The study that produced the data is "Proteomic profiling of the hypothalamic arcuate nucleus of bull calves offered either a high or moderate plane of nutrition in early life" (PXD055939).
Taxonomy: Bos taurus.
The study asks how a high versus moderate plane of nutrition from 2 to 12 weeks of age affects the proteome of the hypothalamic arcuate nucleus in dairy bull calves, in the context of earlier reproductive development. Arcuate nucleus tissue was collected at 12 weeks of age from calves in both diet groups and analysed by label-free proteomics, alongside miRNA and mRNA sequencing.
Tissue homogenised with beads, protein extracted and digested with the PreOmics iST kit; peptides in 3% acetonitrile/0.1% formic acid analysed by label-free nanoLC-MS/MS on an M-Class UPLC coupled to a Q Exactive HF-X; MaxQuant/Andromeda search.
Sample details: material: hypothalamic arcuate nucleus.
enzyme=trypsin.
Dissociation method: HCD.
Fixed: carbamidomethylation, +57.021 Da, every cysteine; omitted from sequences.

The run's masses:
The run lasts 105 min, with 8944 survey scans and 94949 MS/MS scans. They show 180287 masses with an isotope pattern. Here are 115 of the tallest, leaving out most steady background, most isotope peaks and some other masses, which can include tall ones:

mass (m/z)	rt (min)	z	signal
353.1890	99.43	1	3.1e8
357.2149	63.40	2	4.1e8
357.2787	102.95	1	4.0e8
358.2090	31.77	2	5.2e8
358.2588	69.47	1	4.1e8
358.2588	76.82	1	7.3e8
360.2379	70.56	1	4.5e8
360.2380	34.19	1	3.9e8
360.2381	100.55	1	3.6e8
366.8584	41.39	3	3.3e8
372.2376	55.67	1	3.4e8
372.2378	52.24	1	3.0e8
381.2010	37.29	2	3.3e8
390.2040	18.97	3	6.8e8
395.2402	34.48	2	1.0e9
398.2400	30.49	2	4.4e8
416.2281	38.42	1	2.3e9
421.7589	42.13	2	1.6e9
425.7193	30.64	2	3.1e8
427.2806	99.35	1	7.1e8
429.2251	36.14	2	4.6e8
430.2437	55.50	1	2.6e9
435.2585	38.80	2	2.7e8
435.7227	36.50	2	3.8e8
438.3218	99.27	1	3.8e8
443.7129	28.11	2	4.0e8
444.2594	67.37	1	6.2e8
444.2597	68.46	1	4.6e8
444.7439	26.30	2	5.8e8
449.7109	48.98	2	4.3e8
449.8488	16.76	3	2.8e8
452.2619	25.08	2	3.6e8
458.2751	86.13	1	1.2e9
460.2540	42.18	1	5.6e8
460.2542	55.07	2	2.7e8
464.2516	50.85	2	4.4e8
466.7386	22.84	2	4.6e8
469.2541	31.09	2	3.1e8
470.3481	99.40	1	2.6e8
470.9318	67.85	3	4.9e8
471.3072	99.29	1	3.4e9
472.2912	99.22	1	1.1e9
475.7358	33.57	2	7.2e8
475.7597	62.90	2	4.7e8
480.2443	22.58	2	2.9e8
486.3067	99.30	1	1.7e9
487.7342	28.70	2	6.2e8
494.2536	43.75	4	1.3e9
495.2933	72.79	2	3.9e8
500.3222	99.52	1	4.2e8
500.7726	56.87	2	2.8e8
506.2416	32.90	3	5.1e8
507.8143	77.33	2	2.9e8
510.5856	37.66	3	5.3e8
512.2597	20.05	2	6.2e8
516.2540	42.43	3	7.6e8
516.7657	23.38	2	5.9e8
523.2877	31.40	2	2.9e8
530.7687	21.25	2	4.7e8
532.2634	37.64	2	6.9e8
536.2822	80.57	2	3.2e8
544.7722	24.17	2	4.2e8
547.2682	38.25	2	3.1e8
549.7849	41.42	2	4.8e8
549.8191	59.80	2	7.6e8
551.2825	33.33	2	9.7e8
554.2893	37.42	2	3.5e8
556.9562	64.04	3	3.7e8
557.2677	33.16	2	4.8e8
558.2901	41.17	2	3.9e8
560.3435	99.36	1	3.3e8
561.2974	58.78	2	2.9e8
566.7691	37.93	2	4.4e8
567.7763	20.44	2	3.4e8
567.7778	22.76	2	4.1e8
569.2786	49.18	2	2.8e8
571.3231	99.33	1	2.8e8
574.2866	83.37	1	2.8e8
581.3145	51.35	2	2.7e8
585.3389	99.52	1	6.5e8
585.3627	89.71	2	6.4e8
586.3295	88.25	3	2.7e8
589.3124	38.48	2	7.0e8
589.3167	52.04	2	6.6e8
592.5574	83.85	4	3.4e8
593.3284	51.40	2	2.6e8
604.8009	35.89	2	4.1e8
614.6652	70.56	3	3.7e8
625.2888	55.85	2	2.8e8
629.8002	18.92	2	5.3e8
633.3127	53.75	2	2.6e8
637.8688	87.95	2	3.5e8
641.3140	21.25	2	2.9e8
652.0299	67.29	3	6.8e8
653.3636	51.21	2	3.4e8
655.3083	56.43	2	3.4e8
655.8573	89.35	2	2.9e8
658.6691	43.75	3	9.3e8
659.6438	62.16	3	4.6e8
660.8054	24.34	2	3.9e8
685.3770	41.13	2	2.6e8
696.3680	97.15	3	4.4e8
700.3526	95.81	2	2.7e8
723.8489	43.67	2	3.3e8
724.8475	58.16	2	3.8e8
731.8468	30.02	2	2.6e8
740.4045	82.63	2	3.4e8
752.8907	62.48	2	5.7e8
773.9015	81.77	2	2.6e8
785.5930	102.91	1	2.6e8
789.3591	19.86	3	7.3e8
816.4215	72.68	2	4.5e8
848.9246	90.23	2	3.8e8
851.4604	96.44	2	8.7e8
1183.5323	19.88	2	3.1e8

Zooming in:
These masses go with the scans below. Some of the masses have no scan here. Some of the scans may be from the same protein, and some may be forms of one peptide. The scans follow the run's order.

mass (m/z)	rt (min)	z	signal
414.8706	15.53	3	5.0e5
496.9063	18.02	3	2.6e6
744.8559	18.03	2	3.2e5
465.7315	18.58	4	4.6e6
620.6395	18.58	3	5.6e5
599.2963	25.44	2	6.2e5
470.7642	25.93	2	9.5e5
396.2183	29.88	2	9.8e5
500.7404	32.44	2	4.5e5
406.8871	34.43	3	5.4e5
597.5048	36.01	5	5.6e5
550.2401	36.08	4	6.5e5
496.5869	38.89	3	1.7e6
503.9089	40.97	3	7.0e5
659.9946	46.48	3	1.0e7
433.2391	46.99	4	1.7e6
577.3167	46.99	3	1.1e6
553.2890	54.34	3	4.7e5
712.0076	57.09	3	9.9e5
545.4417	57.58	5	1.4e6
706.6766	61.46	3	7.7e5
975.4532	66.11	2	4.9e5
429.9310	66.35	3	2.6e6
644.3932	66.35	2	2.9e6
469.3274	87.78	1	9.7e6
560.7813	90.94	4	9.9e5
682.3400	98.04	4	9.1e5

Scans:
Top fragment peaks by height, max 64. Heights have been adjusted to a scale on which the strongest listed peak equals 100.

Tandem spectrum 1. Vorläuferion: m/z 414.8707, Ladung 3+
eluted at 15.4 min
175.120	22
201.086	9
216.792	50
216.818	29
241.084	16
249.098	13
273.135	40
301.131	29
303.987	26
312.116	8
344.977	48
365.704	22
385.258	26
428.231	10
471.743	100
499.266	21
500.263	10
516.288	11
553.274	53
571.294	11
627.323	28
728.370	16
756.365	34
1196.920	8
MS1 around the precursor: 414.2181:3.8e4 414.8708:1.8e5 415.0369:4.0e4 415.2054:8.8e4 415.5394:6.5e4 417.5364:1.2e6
Leading candidate: HYPDREAQAR, probability 0.90
From: Neurosecretory protein VGF (VGF, P86435)
Identified fragments: 175.120 -> y1 | 201.086 -> int. EA | 273.135 -> a2 | 301.131 -> b2 | 365.704 -> y6 2+ | 428.231 -> y4-NH3 | 471.743 -> y8 2+ | 553.274 -> y9 2+

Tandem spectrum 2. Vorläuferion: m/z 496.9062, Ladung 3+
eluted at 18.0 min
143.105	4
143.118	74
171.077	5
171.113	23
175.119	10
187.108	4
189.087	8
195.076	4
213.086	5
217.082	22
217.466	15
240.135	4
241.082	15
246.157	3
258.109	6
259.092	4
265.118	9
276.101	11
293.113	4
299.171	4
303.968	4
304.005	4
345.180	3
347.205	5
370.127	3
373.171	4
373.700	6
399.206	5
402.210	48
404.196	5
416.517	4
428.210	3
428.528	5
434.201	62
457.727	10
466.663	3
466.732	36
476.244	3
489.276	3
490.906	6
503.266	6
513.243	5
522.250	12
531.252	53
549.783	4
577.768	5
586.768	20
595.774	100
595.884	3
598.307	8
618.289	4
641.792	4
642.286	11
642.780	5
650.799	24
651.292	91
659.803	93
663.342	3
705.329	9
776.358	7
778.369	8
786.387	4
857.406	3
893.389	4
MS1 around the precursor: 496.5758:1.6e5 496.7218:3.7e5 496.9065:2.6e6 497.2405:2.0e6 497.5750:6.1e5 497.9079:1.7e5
Leading candidate: GLQEEEGGGRETAR, probability 0.99
From: Neurosecretory protein VGF (VGF, P86435)
Identified fragments: 143.118 -> a2 | 171.113 -> b2 | 175.119 -> y1 | 241.082 -> int. EE-H2O | 246.157 -> y2 | 258.109 -> int. QE | 259.092 -> int. EE | 299.171 -> b3 | 347.205 -> y3 | 373.700 -> y7 2+ | 402.210 -> y8 2+ | 428.210 -> b4 | 457.727 -> y9-H2O 2+ | 466.732 -> y9 2+ | 476.244 -> y4 | 490.906 -> prec-H2O 3+ | 522.250 -> y10-H2O 2+ | 531.252 -> y10 2+ | 586.768 -> y11-H2O 2+ | 595.774 -> y11 2+ | 650.799 -> y12-H2O 2+ | 651.292 -> y12-NH3 2+ | 659.803 -> y12 2+ | 786.387 -> y8-NH3
Looks chimeric with: TDASDVKPC, charge 2, m/z 496.72; its peaks: 217.082 -> b2 | 276.101 -> y2 | 404.196 -> y3 | 503.266 -> y4 | 618.289 -> y5 | 776.358 -> y7

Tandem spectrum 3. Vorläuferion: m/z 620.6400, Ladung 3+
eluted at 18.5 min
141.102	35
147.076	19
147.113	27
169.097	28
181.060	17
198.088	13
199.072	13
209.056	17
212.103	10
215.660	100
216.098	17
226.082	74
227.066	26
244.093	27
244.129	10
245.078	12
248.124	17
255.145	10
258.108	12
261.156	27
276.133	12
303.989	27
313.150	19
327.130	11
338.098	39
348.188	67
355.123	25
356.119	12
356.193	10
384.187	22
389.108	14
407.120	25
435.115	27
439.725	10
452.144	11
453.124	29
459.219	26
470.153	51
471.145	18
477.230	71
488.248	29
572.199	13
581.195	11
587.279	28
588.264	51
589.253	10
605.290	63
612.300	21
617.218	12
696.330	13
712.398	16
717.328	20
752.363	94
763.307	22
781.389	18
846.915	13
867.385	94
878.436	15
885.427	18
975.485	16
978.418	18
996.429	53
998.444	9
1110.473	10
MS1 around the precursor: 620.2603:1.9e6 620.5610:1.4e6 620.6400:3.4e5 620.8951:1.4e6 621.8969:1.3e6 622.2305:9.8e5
Leading candidate: APPGHPEAQPPPPSSEHK, probability 0.75
From: Neurosecretory protein VGF (VGF, P86435), if the peptide is right
Identified fragments: 141.102 -> a2 | 147.113 -> y1 | 169.097 -> b2 | 439.725 -> y8 2+ | 488.248 -> y9 2+ | 587.279 -> y5 | 781.389 -> y7 | 878.436 -> y8 | 885.427 -> b9 | 975.485 -> y9

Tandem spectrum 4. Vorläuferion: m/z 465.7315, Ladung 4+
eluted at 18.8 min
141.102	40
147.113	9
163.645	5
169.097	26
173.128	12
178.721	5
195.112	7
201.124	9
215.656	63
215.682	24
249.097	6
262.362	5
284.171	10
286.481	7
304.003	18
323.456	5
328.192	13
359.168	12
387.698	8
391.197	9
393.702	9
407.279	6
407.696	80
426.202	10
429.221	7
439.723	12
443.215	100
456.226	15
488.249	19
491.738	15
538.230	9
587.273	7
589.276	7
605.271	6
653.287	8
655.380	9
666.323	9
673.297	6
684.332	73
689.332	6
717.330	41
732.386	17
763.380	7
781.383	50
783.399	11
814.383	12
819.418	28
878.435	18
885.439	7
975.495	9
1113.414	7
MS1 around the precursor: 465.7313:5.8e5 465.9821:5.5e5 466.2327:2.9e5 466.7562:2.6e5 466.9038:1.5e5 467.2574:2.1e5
Leading candidate: APPGHPEAQPPPPSSEHK, probability 0.90
From: Neurosecretory protein VGF (VGF, P86435)
Identified fragments: 141.102 -> a2 | 147.113 -> y1 | 169.097 -> b2 | 195.112 -> int. PP | 284.171 -> y2 | 391.197 -> y7 2+ | 426.202 -> int. PEAQ | 439.723 -> y8 2+ | 443.215 -> b9 2+ | 488.249 -> y9 2+ | 491.738 -> b10 2+ | 538.230 -> int. PSSEH | 587.273 -> y5 | 589.276 -> int. PGHPEA | 666.323 -> y6-H2O | 684.332 -> y6 | 763.380 -> y7-H2O | 781.383 -> y7 | 878.435 -> y8 | 975.495 -> y9

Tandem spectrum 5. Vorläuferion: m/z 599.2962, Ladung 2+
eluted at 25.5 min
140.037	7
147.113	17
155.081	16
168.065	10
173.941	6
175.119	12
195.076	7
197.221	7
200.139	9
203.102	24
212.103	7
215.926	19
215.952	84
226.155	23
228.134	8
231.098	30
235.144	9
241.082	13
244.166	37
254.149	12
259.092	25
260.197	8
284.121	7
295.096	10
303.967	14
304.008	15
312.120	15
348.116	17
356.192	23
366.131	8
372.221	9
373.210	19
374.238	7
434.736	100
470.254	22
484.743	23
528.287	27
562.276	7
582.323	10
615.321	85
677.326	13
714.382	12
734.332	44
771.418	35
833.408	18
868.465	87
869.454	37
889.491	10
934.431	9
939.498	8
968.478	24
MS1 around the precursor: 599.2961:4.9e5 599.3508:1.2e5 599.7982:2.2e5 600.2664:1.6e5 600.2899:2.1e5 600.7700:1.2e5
Leading candidate: EEAPGVSGPAGAR, probability 0.99
From: Thyroid receptor-interacting protein 6 (TRIP6, Q3SX26)
Identified fragments: 155.081 -> int. PG | 175.119 -> y1 | 231.098 -> a2 | 241.082 -> b2-H2O | 254.149 -> int. PGV | 259.092 -> b2 | 312.120 -> b3-H2O | 434.736 -> y10 2+ | 470.254 -> y11 2+ | 528.287 -> y6 | 615.321 -> y7 | 714.382 -> y8 | 771.418 -> y9 | 868.465 -> y10 | 934.431 -> b11-H2O | 939.498 -> y11

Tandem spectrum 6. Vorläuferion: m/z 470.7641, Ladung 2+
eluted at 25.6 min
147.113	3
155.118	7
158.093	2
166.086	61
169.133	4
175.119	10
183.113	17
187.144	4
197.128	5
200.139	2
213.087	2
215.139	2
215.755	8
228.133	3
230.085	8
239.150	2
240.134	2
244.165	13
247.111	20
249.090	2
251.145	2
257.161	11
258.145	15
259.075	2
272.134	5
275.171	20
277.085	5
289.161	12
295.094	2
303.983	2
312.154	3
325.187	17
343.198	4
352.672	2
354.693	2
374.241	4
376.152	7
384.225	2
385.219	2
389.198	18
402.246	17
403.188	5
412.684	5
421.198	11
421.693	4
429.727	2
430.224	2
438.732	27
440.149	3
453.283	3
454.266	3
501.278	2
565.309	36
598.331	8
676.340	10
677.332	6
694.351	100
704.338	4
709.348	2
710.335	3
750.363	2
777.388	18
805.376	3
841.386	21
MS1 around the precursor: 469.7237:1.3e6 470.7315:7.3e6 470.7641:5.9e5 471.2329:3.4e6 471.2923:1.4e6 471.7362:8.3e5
Leading candidate: TLQPPAASR, probability 0.90
From: a variant or close relative of Neurosecretory protein VGF (VGF, P86435)
Identified fragments: 158.093 -> y1-NH3 | 175.119 -> y1 | 187.144 -> a2 | 197.128 -> b2-H2O | 215.139 -> b2 | 251.145 -> y5 2+ | 325.187 -> b3-H2O | 343.198 -> b3 | 354.693 -> y7-H2O 2+ | 501.278 -> y5 | 598.331 -> y6
Looks chimeric with: VM[+15.9949]EYINR, charge 2, m/z 470.73; its peaks: 247.111 -> b2 | 289.161 -> y2 | 376.152 -> b3 | 402.246 -> y3 | 565.309 -> y4 | 694.351 -> y5 | 841.386 -> y6

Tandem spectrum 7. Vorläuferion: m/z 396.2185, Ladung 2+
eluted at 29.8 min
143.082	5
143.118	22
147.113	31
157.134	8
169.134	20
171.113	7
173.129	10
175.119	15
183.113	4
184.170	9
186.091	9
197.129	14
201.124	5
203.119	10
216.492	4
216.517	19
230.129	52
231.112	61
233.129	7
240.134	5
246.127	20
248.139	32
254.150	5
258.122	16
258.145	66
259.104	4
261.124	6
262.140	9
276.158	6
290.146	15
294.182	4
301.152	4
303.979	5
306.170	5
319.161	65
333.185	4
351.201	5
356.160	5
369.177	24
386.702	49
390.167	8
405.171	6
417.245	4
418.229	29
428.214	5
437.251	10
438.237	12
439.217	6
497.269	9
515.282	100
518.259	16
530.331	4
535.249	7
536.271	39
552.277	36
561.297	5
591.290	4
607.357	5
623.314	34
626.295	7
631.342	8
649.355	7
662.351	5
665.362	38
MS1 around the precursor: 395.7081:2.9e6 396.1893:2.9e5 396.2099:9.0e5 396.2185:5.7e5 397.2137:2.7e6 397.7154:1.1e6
Leading candidate: AAIPYEK, probability 0.99
From: CD302 antigen (CD302, A8WH74)
Identified fragments: 143.082 -> b2 | 147.113 -> y1 | 258.145 -> y2-H2O | 276.158 -> y2 | 439.217 -> y3 | 518.259 -> y4-H2O | 536.271 -> y4 | 631.342 -> y5-H2O | 649.355 -> y5
Looks chimeric with: QFPVGDK, charge 2, m/z 395.71; its peaks: 262.140 -> y2 | 319.161 -> y3 | 418.229 -> y4 | 515.282 -> y5 | 662.351 -> y6

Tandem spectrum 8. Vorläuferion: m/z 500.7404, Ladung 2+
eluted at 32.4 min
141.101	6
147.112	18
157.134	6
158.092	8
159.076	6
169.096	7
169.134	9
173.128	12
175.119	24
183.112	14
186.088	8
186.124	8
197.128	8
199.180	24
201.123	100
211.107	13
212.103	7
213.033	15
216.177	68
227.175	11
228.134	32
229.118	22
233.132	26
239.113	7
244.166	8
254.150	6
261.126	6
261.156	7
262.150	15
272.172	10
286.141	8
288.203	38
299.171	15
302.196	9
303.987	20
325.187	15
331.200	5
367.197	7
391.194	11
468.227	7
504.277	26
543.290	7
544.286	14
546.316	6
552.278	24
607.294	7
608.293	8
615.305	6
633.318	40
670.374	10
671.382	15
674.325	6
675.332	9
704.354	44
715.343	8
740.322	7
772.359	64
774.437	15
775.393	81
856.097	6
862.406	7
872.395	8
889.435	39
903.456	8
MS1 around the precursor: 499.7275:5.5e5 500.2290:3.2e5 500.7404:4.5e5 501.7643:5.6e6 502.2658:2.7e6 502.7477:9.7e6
Leading candidate: DLGYGQGYK, probability 0.99
From: ATPase WRNIP1 (WRNIP1, A6QR70)
Identified fragments: 147.112 -> y1 | 201.123 -> a2 | 211.107 -> b2-H2O | 229.118 -> b2 | 286.141 -> b3 | 367.197 -> y3 | 552.278 -> y5 | 715.343 -> y6 | 772.359 -> y7

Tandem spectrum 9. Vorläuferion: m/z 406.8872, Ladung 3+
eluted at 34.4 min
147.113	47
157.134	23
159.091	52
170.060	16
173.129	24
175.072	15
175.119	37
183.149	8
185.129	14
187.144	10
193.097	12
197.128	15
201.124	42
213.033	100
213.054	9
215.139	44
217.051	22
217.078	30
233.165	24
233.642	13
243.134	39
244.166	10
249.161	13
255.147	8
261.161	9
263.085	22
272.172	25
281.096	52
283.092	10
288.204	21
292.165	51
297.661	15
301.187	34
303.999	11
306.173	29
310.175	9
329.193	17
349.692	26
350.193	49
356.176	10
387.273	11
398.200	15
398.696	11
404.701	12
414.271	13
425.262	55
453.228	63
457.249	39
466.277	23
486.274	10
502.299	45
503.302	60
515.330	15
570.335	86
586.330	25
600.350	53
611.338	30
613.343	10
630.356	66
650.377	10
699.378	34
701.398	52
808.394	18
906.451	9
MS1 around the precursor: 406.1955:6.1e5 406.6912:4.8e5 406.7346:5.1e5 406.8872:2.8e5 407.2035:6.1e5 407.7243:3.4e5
Leading candidate: LSLPPHEGPGSK, probability 0.90
From: Dynactin subunit 1 (DCTN1, A0A3Q1LQT4)
Identified fragments: 147.113 -> y1 | 173.129 -> a2 | 201.124 -> b2 | 356.176 -> y7 2+ | 404.701 -> y8 2+ | 453.228 -> y9 2+ | 808.394 -> y8

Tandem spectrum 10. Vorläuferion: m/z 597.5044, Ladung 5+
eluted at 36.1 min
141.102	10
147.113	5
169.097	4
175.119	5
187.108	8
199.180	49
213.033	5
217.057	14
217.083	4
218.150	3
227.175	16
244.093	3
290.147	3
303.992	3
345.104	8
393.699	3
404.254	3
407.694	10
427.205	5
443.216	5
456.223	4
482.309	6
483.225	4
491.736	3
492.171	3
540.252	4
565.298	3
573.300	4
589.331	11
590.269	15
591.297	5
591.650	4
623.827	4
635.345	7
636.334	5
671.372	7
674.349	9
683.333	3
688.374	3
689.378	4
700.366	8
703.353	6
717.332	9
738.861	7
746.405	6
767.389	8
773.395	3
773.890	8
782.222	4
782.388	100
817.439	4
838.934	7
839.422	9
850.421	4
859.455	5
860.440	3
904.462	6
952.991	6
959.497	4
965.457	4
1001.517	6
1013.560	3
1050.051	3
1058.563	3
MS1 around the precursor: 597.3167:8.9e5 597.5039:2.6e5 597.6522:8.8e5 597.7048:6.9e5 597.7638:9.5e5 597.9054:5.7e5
Relative to scan 4, the neutral mass is about 1123.59 Da heavier. Recurring here: that scan's b2, b9 2+, b10 2+ and y1. Shifted by that mass, divided by the ion's charge: scan 4's y7 2+ to 952.991 (y19 2+ here), y8 2+ to 1001.517 (y20 2+ here), y9 2+ to 1050.051 (y21 2+ here).
Leading candidate: APPGHPEAQPPPPSSEHKEPVAGDAVLGSK, probability 0.90
From: Neurosecretory protein VGF (VGF, P86435)
Identified fragments: 141.102 -> a2 | 147.113 -> y1 | 169.097 -> b2 | 404.254 -> y4 | 443.216 -> b9 2+ | 483.225 -> b10-NH3 2+ | 491.736 -> b10 2+ | 671.372 -> y7-H2O | 689.378 -> y7 | 700.366 -> y21 3+ | 746.405 -> y8 | 817.439 -> y9 | 904.462 -> y18 2+ | 952.991 -> y19 2+ | 965.457 -> b10-NH3 | 1001.517 -> y20 2+ | 1013.560 -> y11 | 1050.051 -> y21 2+

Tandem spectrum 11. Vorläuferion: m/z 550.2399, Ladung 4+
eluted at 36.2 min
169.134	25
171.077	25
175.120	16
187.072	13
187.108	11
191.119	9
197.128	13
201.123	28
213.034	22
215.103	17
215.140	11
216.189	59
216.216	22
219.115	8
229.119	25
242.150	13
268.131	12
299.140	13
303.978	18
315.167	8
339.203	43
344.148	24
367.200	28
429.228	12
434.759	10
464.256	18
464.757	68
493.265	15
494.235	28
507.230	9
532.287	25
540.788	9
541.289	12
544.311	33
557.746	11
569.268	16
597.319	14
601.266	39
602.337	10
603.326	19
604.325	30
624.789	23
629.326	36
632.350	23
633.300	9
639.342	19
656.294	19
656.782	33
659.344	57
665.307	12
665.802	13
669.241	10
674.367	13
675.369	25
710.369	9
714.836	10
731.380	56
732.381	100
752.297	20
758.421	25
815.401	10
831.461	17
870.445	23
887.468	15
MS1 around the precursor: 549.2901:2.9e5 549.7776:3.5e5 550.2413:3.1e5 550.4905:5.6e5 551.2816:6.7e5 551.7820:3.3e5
Leading candidate: YGDGEFTVQSTTGHCVHM[+15.9949]R, probability 0.90
From: Heterogeneous nuclear ribonucleoprotein F (HNRNPF, Q5E9J1)
Identified fragments: 175.120 -> y1 | 507.230 -> y8 2+ | 557.746 -> y9 2+ | 569.268 -> y10-CH4SO 2+ | 601.266 -> y10 2+ | 656.294 -> y11-H2O 2+ | 656.782 -> y11-NH3 2+ | 669.241 -> b6 | 714.836 -> y12 2+ | 752.297 -> b7-H2O

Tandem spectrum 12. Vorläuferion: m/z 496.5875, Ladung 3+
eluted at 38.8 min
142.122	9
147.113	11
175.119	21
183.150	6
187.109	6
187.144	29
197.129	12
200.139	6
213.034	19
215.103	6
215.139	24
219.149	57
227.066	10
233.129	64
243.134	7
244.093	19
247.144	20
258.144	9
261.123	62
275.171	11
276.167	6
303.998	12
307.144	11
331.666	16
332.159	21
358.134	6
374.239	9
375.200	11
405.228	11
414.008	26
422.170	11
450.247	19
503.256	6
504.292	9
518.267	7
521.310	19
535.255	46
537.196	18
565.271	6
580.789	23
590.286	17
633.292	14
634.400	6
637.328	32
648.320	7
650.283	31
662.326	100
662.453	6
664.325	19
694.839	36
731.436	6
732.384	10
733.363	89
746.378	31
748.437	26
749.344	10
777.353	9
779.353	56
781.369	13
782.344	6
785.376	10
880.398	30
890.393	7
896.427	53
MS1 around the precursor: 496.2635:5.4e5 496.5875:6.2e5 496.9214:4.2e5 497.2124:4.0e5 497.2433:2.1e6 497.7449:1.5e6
Leading candidate: ERLQEELSQAER, probability 0.55
From: Dynactin subunit 1 (DCTN1, A0A3Q1LQT4), if the peptide is right
Identified fragments: 175.119 -> y1 | 375.200 -> y3 | 503.256 -> y4 | 590.286 -> y5 | 648.320 -> b11-H2O 2+ | 785.376 -> b6

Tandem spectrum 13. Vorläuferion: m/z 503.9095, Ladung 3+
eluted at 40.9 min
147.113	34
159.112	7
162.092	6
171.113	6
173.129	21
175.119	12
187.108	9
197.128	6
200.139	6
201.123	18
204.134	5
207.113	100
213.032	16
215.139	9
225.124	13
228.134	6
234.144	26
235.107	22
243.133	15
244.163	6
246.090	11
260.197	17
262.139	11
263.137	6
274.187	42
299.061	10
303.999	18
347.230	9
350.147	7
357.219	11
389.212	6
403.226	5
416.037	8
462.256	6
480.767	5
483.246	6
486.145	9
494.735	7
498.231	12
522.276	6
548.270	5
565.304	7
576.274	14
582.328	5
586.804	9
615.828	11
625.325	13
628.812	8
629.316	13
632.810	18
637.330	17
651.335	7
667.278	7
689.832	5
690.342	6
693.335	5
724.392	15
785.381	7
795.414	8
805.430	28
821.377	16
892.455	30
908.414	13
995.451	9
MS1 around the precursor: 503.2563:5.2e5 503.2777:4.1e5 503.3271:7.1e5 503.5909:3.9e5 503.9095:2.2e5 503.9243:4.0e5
Leading candidate: MNLGVGAYRDDNGK, probability 0.85
From: Aspartate aminotransferase, mitochondrial (GOT2, P12344)
Identified fragments: 147.113 -> y1 | 187.108 -> y2-NH3 | 204.134 -> y2 | 246.090 -> b2 | 498.231 -> y9 2+ | 576.274 -> y11 2+ | 632.810 -> y12 2+ | 689.832 -> y13 2+ | 995.451 -> y9

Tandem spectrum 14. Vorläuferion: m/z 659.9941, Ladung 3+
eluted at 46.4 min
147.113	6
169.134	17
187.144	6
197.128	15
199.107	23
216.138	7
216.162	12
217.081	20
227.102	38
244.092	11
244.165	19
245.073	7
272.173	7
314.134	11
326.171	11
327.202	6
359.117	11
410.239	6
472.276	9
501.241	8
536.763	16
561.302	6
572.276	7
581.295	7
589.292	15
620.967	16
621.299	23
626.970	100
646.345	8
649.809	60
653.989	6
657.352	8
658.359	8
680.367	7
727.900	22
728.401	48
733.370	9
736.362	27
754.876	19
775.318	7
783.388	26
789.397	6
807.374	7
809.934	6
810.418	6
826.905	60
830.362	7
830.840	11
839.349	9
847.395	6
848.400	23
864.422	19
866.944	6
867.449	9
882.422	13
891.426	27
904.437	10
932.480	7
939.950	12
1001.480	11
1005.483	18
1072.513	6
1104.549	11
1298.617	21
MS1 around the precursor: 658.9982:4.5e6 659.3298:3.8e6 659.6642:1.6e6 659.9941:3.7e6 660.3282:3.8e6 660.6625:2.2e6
Leading candidate: VPESGPLPEAHQFGGGSSPK, probability 0.99
From: Neurosecretory protein VGF (VGF, P86435)
Identified fragments: 147.113 -> y1 | 169.134 -> a2 | 197.128 -> b2 | 199.107 -> int. PE-CO | 227.102 -> int. PE | 244.165 -> y2 | 314.134 -> int. PES | 326.171 -> b3 | 501.241 -> y10 2+ | 536.763 -> y11 2+ | 581.295 -> int. PESGPL | 589.292 -> y7 | 626.970 -> y19 3+ | 649.809 -> y13 2+ | 653.989 -> prec-H2O 3+ | 680.367 -> b7 | 736.362 -> y8 | 754.876 -> y15 2+ | 783.388 -> y16 2+ | 826.905 -> y17 2+ | 847.395 -> y9-NH3 | 864.422 -> y9 | 882.422 -> y18-H2O 2+ | 891.426 -> y18 2+ | 939.950 -> y19 2+ | 1001.480 -> y10 | 1072.513 -> y11 | 1298.617 -> y13
Looks chimeric with: SEVTDDLVTDAR, charge 2, m/z 660.82; its peaks: 217.081 -> b2 | 561.302 -> y5 | 904.437 -> y8 | 1005.483 -> y9 | 1104.549 -> y10

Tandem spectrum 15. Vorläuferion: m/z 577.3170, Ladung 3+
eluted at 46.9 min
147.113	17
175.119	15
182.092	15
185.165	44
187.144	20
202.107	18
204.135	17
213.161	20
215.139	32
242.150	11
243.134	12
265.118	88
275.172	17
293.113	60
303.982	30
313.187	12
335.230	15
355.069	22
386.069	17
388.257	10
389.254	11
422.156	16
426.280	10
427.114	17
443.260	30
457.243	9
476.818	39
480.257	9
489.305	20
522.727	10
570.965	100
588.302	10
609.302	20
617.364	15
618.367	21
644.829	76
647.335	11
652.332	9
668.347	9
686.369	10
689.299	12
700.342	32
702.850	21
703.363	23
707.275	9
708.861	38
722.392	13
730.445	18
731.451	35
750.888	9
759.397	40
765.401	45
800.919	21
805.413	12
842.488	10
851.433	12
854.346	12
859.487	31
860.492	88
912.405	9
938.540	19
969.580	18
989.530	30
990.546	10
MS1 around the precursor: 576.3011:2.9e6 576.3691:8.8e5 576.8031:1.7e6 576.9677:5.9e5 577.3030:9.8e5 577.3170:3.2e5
Leading candidate: LVLTQEQLHQLHDR, probability 0.90
From: Dynactin subunit 1 (DCTN1, A0A3Q1LQT4)
Identified fragments: 175.119 -> y1 | 185.165 -> a2 | 213.161 -> b2 | 588.302 -> y9 2+ | 652.332 -> y10 2+ | 668.347 -> y5 | 702.850 -> y11 2+ | 750.888 -> y12-NH3 2+ | 759.397 -> y12 2+ | 805.413 -> y6
Looks chimeric with: YEELQTLAGK, charge 2, m/z 576.30; its peaks: 147.113 -> y1 | 204.135 -> y2 | 275.172 -> y3 | 293.113 -> b2 | 388.257 -> y4 | 422.156 -> b3 | 489.305 -> y5 | 617.364 -> y6 | 730.445 -> y7 | 859.487 -> y8

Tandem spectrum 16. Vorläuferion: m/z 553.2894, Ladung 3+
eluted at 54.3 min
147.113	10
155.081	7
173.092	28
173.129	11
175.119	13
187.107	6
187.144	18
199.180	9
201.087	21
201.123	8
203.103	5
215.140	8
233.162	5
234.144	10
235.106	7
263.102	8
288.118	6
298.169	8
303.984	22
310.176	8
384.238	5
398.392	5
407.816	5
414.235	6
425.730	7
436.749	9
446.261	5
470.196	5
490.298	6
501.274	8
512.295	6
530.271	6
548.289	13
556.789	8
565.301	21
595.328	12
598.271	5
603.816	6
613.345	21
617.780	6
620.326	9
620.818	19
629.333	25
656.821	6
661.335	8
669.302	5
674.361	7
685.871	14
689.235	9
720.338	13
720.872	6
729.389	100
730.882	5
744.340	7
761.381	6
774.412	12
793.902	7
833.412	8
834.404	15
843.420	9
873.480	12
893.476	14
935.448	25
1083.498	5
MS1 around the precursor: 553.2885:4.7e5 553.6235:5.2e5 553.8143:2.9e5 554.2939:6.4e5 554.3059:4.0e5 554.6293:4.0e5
Leading candidate: AESLQQEAEVLRER, probability 0.99
From: Dynactin subunit 1 (DCTN1, A0A3Q1LQT4)
Identified fragments: 173.092 -> a2 | 173.129 -> int. SL-CO | 175.119 -> y1 | 201.087 -> b2 | 201.123 -> int. SL | 288.118 -> b3 | 436.749 -> y7 2+ | 501.274 -> y8 2+ | 556.789 -> y9-NH3 2+ | 565.301 -> y9 2+ | 620.326 -> y10-H2O 2+ | 620.818 -> y10-NH3 2+ | 629.333 -> y10 2+ | 685.871 -> y11 2+ | 720.872 -> y12-NH3 2+ | 729.389 -> y12 2+ | 793.902 -> y13 2+

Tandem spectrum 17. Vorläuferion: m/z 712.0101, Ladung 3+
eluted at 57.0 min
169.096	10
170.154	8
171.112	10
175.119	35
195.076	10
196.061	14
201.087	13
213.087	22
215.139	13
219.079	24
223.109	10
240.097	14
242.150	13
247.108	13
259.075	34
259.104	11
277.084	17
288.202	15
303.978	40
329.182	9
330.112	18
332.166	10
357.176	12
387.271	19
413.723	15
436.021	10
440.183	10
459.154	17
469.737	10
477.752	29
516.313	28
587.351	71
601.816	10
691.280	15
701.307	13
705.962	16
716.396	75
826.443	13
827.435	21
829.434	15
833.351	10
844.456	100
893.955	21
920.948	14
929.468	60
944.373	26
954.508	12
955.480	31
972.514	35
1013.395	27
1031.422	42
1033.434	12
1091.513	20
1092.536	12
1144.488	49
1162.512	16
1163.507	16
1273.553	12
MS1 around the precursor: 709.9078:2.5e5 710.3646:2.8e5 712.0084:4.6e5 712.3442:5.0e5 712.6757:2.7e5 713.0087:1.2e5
Leading candidate: EM[+15.9949]AEERAESLQQEAEVLR, probability 0.99
From: Dynactin subunit 1 (DCTN1, A0A3Q1LQT4)
Identified fragments: 175.119 -> y1 | 201.087 -> int. AE | 213.087 -> b2-CH4SO | 219.079 -> int. M[+15.9949]A | 242.150 -> int. LQ | 259.075 -> b2-H2O | 277.084 -> b2 | 288.202 -> y2 | 329.182 -> int. SLQ | 330.112 -> b3-H2O | 387.271 -> y3 | 413.723 -> y7-H2O 2+ | 459.154 -> b4-H2O | 477.752 -> y8-H2O 2+ | 516.313 -> y4 | 587.351 -> y5 | 701.307 -> b12-NH3 2+ | 716.396 -> y6 | 826.443 -> y7-H2O | 827.435 -> y7-NH3 | 829.434 -> y14 2+ | 833.351 -> b7 | 844.456 -> y7 | 893.955 -> y15 2+ | 920.948 -> y16-NH3 2+ | 929.468 -> y16 2+ | 944.373 -> b8-H2O | 954.508 -> y8-H2O | 955.480 -> y8-NH3 | 972.514 -> y8 | 1031.422 -> b9-H2O | 1144.488 -> b10-H2O | 1162.512 -> b10 | 1163.507 -> b10 iso1 | 1273.553 -> b11-NH3

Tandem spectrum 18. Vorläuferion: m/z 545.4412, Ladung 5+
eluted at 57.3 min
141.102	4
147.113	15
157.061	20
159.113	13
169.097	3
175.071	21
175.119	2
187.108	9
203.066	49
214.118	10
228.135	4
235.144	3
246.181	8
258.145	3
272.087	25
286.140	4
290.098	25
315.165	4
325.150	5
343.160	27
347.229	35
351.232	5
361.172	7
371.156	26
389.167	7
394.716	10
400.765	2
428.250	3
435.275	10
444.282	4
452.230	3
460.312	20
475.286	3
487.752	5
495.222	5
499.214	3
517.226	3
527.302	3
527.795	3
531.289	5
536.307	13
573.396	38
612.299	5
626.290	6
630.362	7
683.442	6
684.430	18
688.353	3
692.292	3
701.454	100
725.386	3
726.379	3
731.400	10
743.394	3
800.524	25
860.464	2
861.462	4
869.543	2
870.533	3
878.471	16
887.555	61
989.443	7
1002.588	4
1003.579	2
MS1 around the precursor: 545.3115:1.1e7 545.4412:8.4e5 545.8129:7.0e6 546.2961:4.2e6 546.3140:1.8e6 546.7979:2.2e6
Leading candidate: not identified
Several fragments fit a peptide of similar m/z: SDSVQLLTVK, charge 2, m/z 545.31; its peaks: 147.113 -> y1 | 203.066 -> b2 | 246.181 -> y2 | 290.098 -> b3 | 347.229 -> y3 | 389.167 -> b4 | 460.312 -> y4 | 517.226 -> b5 | 573.396 -> y5 | 701.454 -> y6 | 743.394 -> b7 | 800.524 -> y7 | 887.555 -> y8 | 1002.588 -> y9

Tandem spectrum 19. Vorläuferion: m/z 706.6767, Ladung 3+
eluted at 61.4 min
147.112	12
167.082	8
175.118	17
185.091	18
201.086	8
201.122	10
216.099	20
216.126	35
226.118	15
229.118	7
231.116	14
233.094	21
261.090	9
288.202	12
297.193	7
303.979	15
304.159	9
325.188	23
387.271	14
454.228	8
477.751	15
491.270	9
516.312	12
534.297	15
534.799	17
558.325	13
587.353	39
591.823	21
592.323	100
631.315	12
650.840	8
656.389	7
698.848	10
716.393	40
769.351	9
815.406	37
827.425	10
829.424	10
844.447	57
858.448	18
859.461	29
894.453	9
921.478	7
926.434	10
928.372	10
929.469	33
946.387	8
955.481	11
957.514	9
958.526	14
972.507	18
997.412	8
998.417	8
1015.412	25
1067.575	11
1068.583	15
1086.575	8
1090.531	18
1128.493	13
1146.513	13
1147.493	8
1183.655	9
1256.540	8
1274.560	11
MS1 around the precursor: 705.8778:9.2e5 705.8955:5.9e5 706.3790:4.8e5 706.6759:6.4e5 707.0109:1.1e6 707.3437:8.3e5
Relative to scan 17, this peptide measures about 16.00 Da lighter. The peaks in common include that scan's y3, y4, y5, y6, y7, y8, y14 2+ and y16 2+. Moved by the same mass: scan 17's b2 to 261.090, b10 to 1146.513.
Leading candidate: EMAEERAESLQQEAEVLR, probability 0.99
From: Dynactin subunit 1 (DCTN1, A0A3Q1LQT4)
Identified fragments: 175.118 -> y1 | 201.086 -> int. AE | 201.122 -> int. SL | 229.118 -> int. EV | 233.094 -> a2 | 261.090 -> b2 | 288.202 -> y2 | 387.271 -> y3 | 477.751 -> y8-H2O 2+ | 516.312 -> y4 | 534.297 -> y9-H2O 2+ | 534.799 -> y9-H2O 2+ iso1 | 587.353 -> y5 | 716.393 -> y6 | 827.425 -> y7-NH3 | 829.424 -> y14 2+ | 844.447 -> y7 | 928.372 -> b8-H2O | 929.469 -> y16 2+ | 946.387 -> b8 | 955.481 -> y8-NH3 | 972.507 -> y8 | 1015.412 -> b9-H2O | 1067.575 -> y9-H2O | 1068.583 -> y9-H2O iso1 | 1128.493 -> b10-H2O | 1146.513 -> b10 | 1256.540 -> b11-H2O | 1274.560 -> b11

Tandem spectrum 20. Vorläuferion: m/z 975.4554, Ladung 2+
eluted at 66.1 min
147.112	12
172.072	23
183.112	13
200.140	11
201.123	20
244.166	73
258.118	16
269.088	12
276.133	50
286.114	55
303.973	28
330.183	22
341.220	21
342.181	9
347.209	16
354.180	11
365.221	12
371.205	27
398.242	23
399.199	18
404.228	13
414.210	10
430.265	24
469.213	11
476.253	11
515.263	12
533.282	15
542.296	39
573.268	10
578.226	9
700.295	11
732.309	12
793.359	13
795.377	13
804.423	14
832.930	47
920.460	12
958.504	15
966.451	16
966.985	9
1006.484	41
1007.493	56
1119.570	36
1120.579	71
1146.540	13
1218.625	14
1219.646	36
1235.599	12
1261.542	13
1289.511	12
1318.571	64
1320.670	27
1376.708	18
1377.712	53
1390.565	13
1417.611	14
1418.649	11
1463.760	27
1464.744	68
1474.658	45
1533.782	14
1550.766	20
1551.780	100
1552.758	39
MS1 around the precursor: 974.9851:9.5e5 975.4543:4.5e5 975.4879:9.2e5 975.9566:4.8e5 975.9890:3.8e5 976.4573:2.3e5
Leading candidate: VTFQGVGDDDEDEISVPK, probability 0.90
From: CD2 antigen cytoplasmic tail-binding protein 2 (CD2BP2, A0AAA9T3B8)
Identified fragments: 147.112 -> y1 | 183.112 -> b2-H2O | 201.123 -> b2 | 244.166 -> y2 | 330.183 -> b3-H2O | 430.265 -> y4 | 476.253 -> b4 | 515.263 -> b5-H2O | 533.282 -> b5 | 793.359 -> y15-NH3 2+ | 966.451 -> prec-H2O 2+ | 1261.542 -> y11 | 1318.571 -> y12 | 1417.611 -> y13 | 1474.658 -> y14

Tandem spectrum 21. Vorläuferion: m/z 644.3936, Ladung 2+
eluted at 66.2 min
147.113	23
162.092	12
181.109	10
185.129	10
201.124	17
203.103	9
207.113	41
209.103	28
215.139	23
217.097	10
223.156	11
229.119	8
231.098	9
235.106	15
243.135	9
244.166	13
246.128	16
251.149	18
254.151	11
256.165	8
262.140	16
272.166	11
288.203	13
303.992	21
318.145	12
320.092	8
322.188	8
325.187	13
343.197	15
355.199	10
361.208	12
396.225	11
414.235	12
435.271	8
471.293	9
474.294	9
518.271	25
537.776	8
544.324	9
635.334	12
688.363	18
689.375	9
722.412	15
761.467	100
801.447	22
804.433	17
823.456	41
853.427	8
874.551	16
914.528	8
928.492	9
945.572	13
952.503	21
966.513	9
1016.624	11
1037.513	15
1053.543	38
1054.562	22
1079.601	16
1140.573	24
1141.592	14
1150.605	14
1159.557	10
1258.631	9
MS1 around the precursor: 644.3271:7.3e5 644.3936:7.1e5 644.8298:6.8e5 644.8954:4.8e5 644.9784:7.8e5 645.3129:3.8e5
Leading candidate: ASLAALPPLHVAK, probability 0.90
From: Dynactin subunit 1 (DCTN1, A0A3Q1LQT4)
Identified fragments: 147.113 -> y1 | 201.124 -> y2-NH3 | 244.166 -> a3 | 254.151 -> b3-H2O | 256.165 -> int. LAA | 325.187 -> b4-H2O | 343.197 -> b4 | 396.225 -> b5-H2O | 414.235 -> b5 | 544.324 -> int. PPLHV | 761.467 -> y7 | 874.551 -> y8 | 1016.624 -> y10
Looks chimeric with: FSTETTFLVDK, charge 2, m/z 644.33; its peaks: 235.106 -> b2 | 262.140 -> y2 | 361.208 -> y3 | 474.294 -> y4 | 722.412 -> y6 | 823.456 -> y7 | 952.503 -> y8 | 1053.543 -> y9 | 1140.573 -> y10

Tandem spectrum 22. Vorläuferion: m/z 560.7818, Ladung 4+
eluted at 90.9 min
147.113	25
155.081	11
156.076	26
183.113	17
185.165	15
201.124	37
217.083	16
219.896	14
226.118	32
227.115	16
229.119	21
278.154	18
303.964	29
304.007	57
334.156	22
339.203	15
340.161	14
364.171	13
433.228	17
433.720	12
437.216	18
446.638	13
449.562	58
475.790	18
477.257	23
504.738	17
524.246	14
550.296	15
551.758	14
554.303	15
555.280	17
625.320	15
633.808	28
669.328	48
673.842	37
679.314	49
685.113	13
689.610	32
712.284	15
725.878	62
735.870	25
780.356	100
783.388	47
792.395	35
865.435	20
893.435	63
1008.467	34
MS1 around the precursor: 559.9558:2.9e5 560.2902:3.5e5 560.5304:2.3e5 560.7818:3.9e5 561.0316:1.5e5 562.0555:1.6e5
Leading candidate: no peptide assigned

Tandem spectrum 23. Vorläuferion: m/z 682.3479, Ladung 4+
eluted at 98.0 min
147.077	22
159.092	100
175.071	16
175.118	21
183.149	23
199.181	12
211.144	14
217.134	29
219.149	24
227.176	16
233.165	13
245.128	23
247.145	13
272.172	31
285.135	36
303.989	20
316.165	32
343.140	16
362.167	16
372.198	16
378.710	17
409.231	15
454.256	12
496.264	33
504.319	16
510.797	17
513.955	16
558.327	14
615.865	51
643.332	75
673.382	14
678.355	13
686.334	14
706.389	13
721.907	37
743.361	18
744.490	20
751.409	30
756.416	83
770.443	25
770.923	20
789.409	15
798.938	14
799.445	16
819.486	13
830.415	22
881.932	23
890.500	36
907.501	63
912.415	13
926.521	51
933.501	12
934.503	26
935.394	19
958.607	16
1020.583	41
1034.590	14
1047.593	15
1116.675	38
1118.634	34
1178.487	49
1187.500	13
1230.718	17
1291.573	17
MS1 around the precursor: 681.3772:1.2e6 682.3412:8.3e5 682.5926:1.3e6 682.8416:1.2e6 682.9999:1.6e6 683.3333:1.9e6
Leading candidate: SSWWAHVEM[+15.9949]GPPDPILGVTEAFKR, probability 0.85
From: Aspartate aminotransferase, mitochondrial (GOT2, P12344)
Identified fragments: 147.077 -> a2 | 159.092 -> imm. W | 175.071 -> b2 | 175.118 -> y1 | 217.134 -> y3-NH3 2+ | 343.140 -> b3-H2O | 454.256 -> y8 2+ | 510.797 -> y9 2+ | 513.955 -> y14 3+ | 558.327 -> y10-H2O 2+ | 615.865 -> y11 2+ | 673.382 -> y12 2+ | 721.907 -> y13 2+ | 751.409 -> y6 | 770.443 -> y14 2+ | 789.409 -> y21 3+ | 798.938 -> y15 2+ | 799.445 -> y15 2+ iso1 | 907.501 -> y8 | 1020.583 -> y9 | 1187.500 -> b10 | 1230.718 -> y11

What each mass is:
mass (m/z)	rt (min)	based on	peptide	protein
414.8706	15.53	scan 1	HYPDREAQAR	VGF
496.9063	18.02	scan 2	GLQEEEGGGRETAR	VGF
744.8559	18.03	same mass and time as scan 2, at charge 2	GLQEEEGGGRETAR	VGF
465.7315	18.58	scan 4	APPGHPEAQPPPPSSEHK	VGF
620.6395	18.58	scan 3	APPGHPEAQPPPPSSEHK (uncertain)	VGF, if the peptide is right
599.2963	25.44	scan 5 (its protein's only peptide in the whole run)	EEAPGVSGPAGAR	TRIP6 (rests on one peptide)
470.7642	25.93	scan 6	TLQPPAASR	a variant or close relative of VGF
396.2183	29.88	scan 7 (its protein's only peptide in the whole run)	AAIPYEK	CD302 (rests on one peptide)
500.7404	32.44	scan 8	DLGYGQGYK	WRNIP1
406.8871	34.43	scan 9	LSLPPHEGPGSK	DCTN1
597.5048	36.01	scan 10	APPGHPEAQPPPPSSEHKEPVAGDAVLGSK	VGF
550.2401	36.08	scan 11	YGDGEFTVQSTTGHCVHM[+15.9949]R	HNRNPF
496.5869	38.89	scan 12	ERLQEELSQAER (uncertain)	DCTN1, if the peptide is right
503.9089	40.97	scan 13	MNLGVGAYRDDNGK	GOT2
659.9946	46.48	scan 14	VPESGPLPEAHQFGGGSSPK	VGF
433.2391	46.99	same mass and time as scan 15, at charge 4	LVLTQEQLHQLHDR	DCTN1
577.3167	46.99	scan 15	LVLTQEQLHQLHDR	DCTN1
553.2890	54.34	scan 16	AESLQQEAEVLRER	DCTN1
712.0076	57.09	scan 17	EM[+15.9949]AEERAESLQQEAEVLR	DCTN1
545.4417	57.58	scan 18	unknown	-
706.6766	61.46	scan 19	EMAEERAESLQQEAEVLR	DCTN1
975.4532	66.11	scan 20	VTFQGVGDDDEDEISVPK	CD2BP2
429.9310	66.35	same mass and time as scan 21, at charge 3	ASLAALPPLHVAK	DCTN1
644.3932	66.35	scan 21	ASLAALPPLHVAK	DCTN1
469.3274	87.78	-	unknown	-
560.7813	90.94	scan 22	unknown	-
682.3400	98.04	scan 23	SSWWAHVEM[+15.9949]GPPDPILGVTEAFKR	GOT2

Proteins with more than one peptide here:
- Scans 1, 2, 4, 6, 10 and 14: 6 peptides of Neurosecretory protein VGF (VGF, P86435) or of its close relatives. Scan 3 may belong here too.
- Scans 9, 15, 16, 17, 19 and 21: 5 peptides of Dynactin subunit 1 (DCTN1, A0A3Q1LQT4). These scans cover residues 312-331, 1121-1145 and 1265-1278 of its 1281 residues. Scan 12 may belong here too.
- Scans 13 and 23: 2 peptides of Aspartate aminotransferase, mitochondrial (GOT2, P12344). These scans cover residues 30-53 and 60-73 of its 430 residues.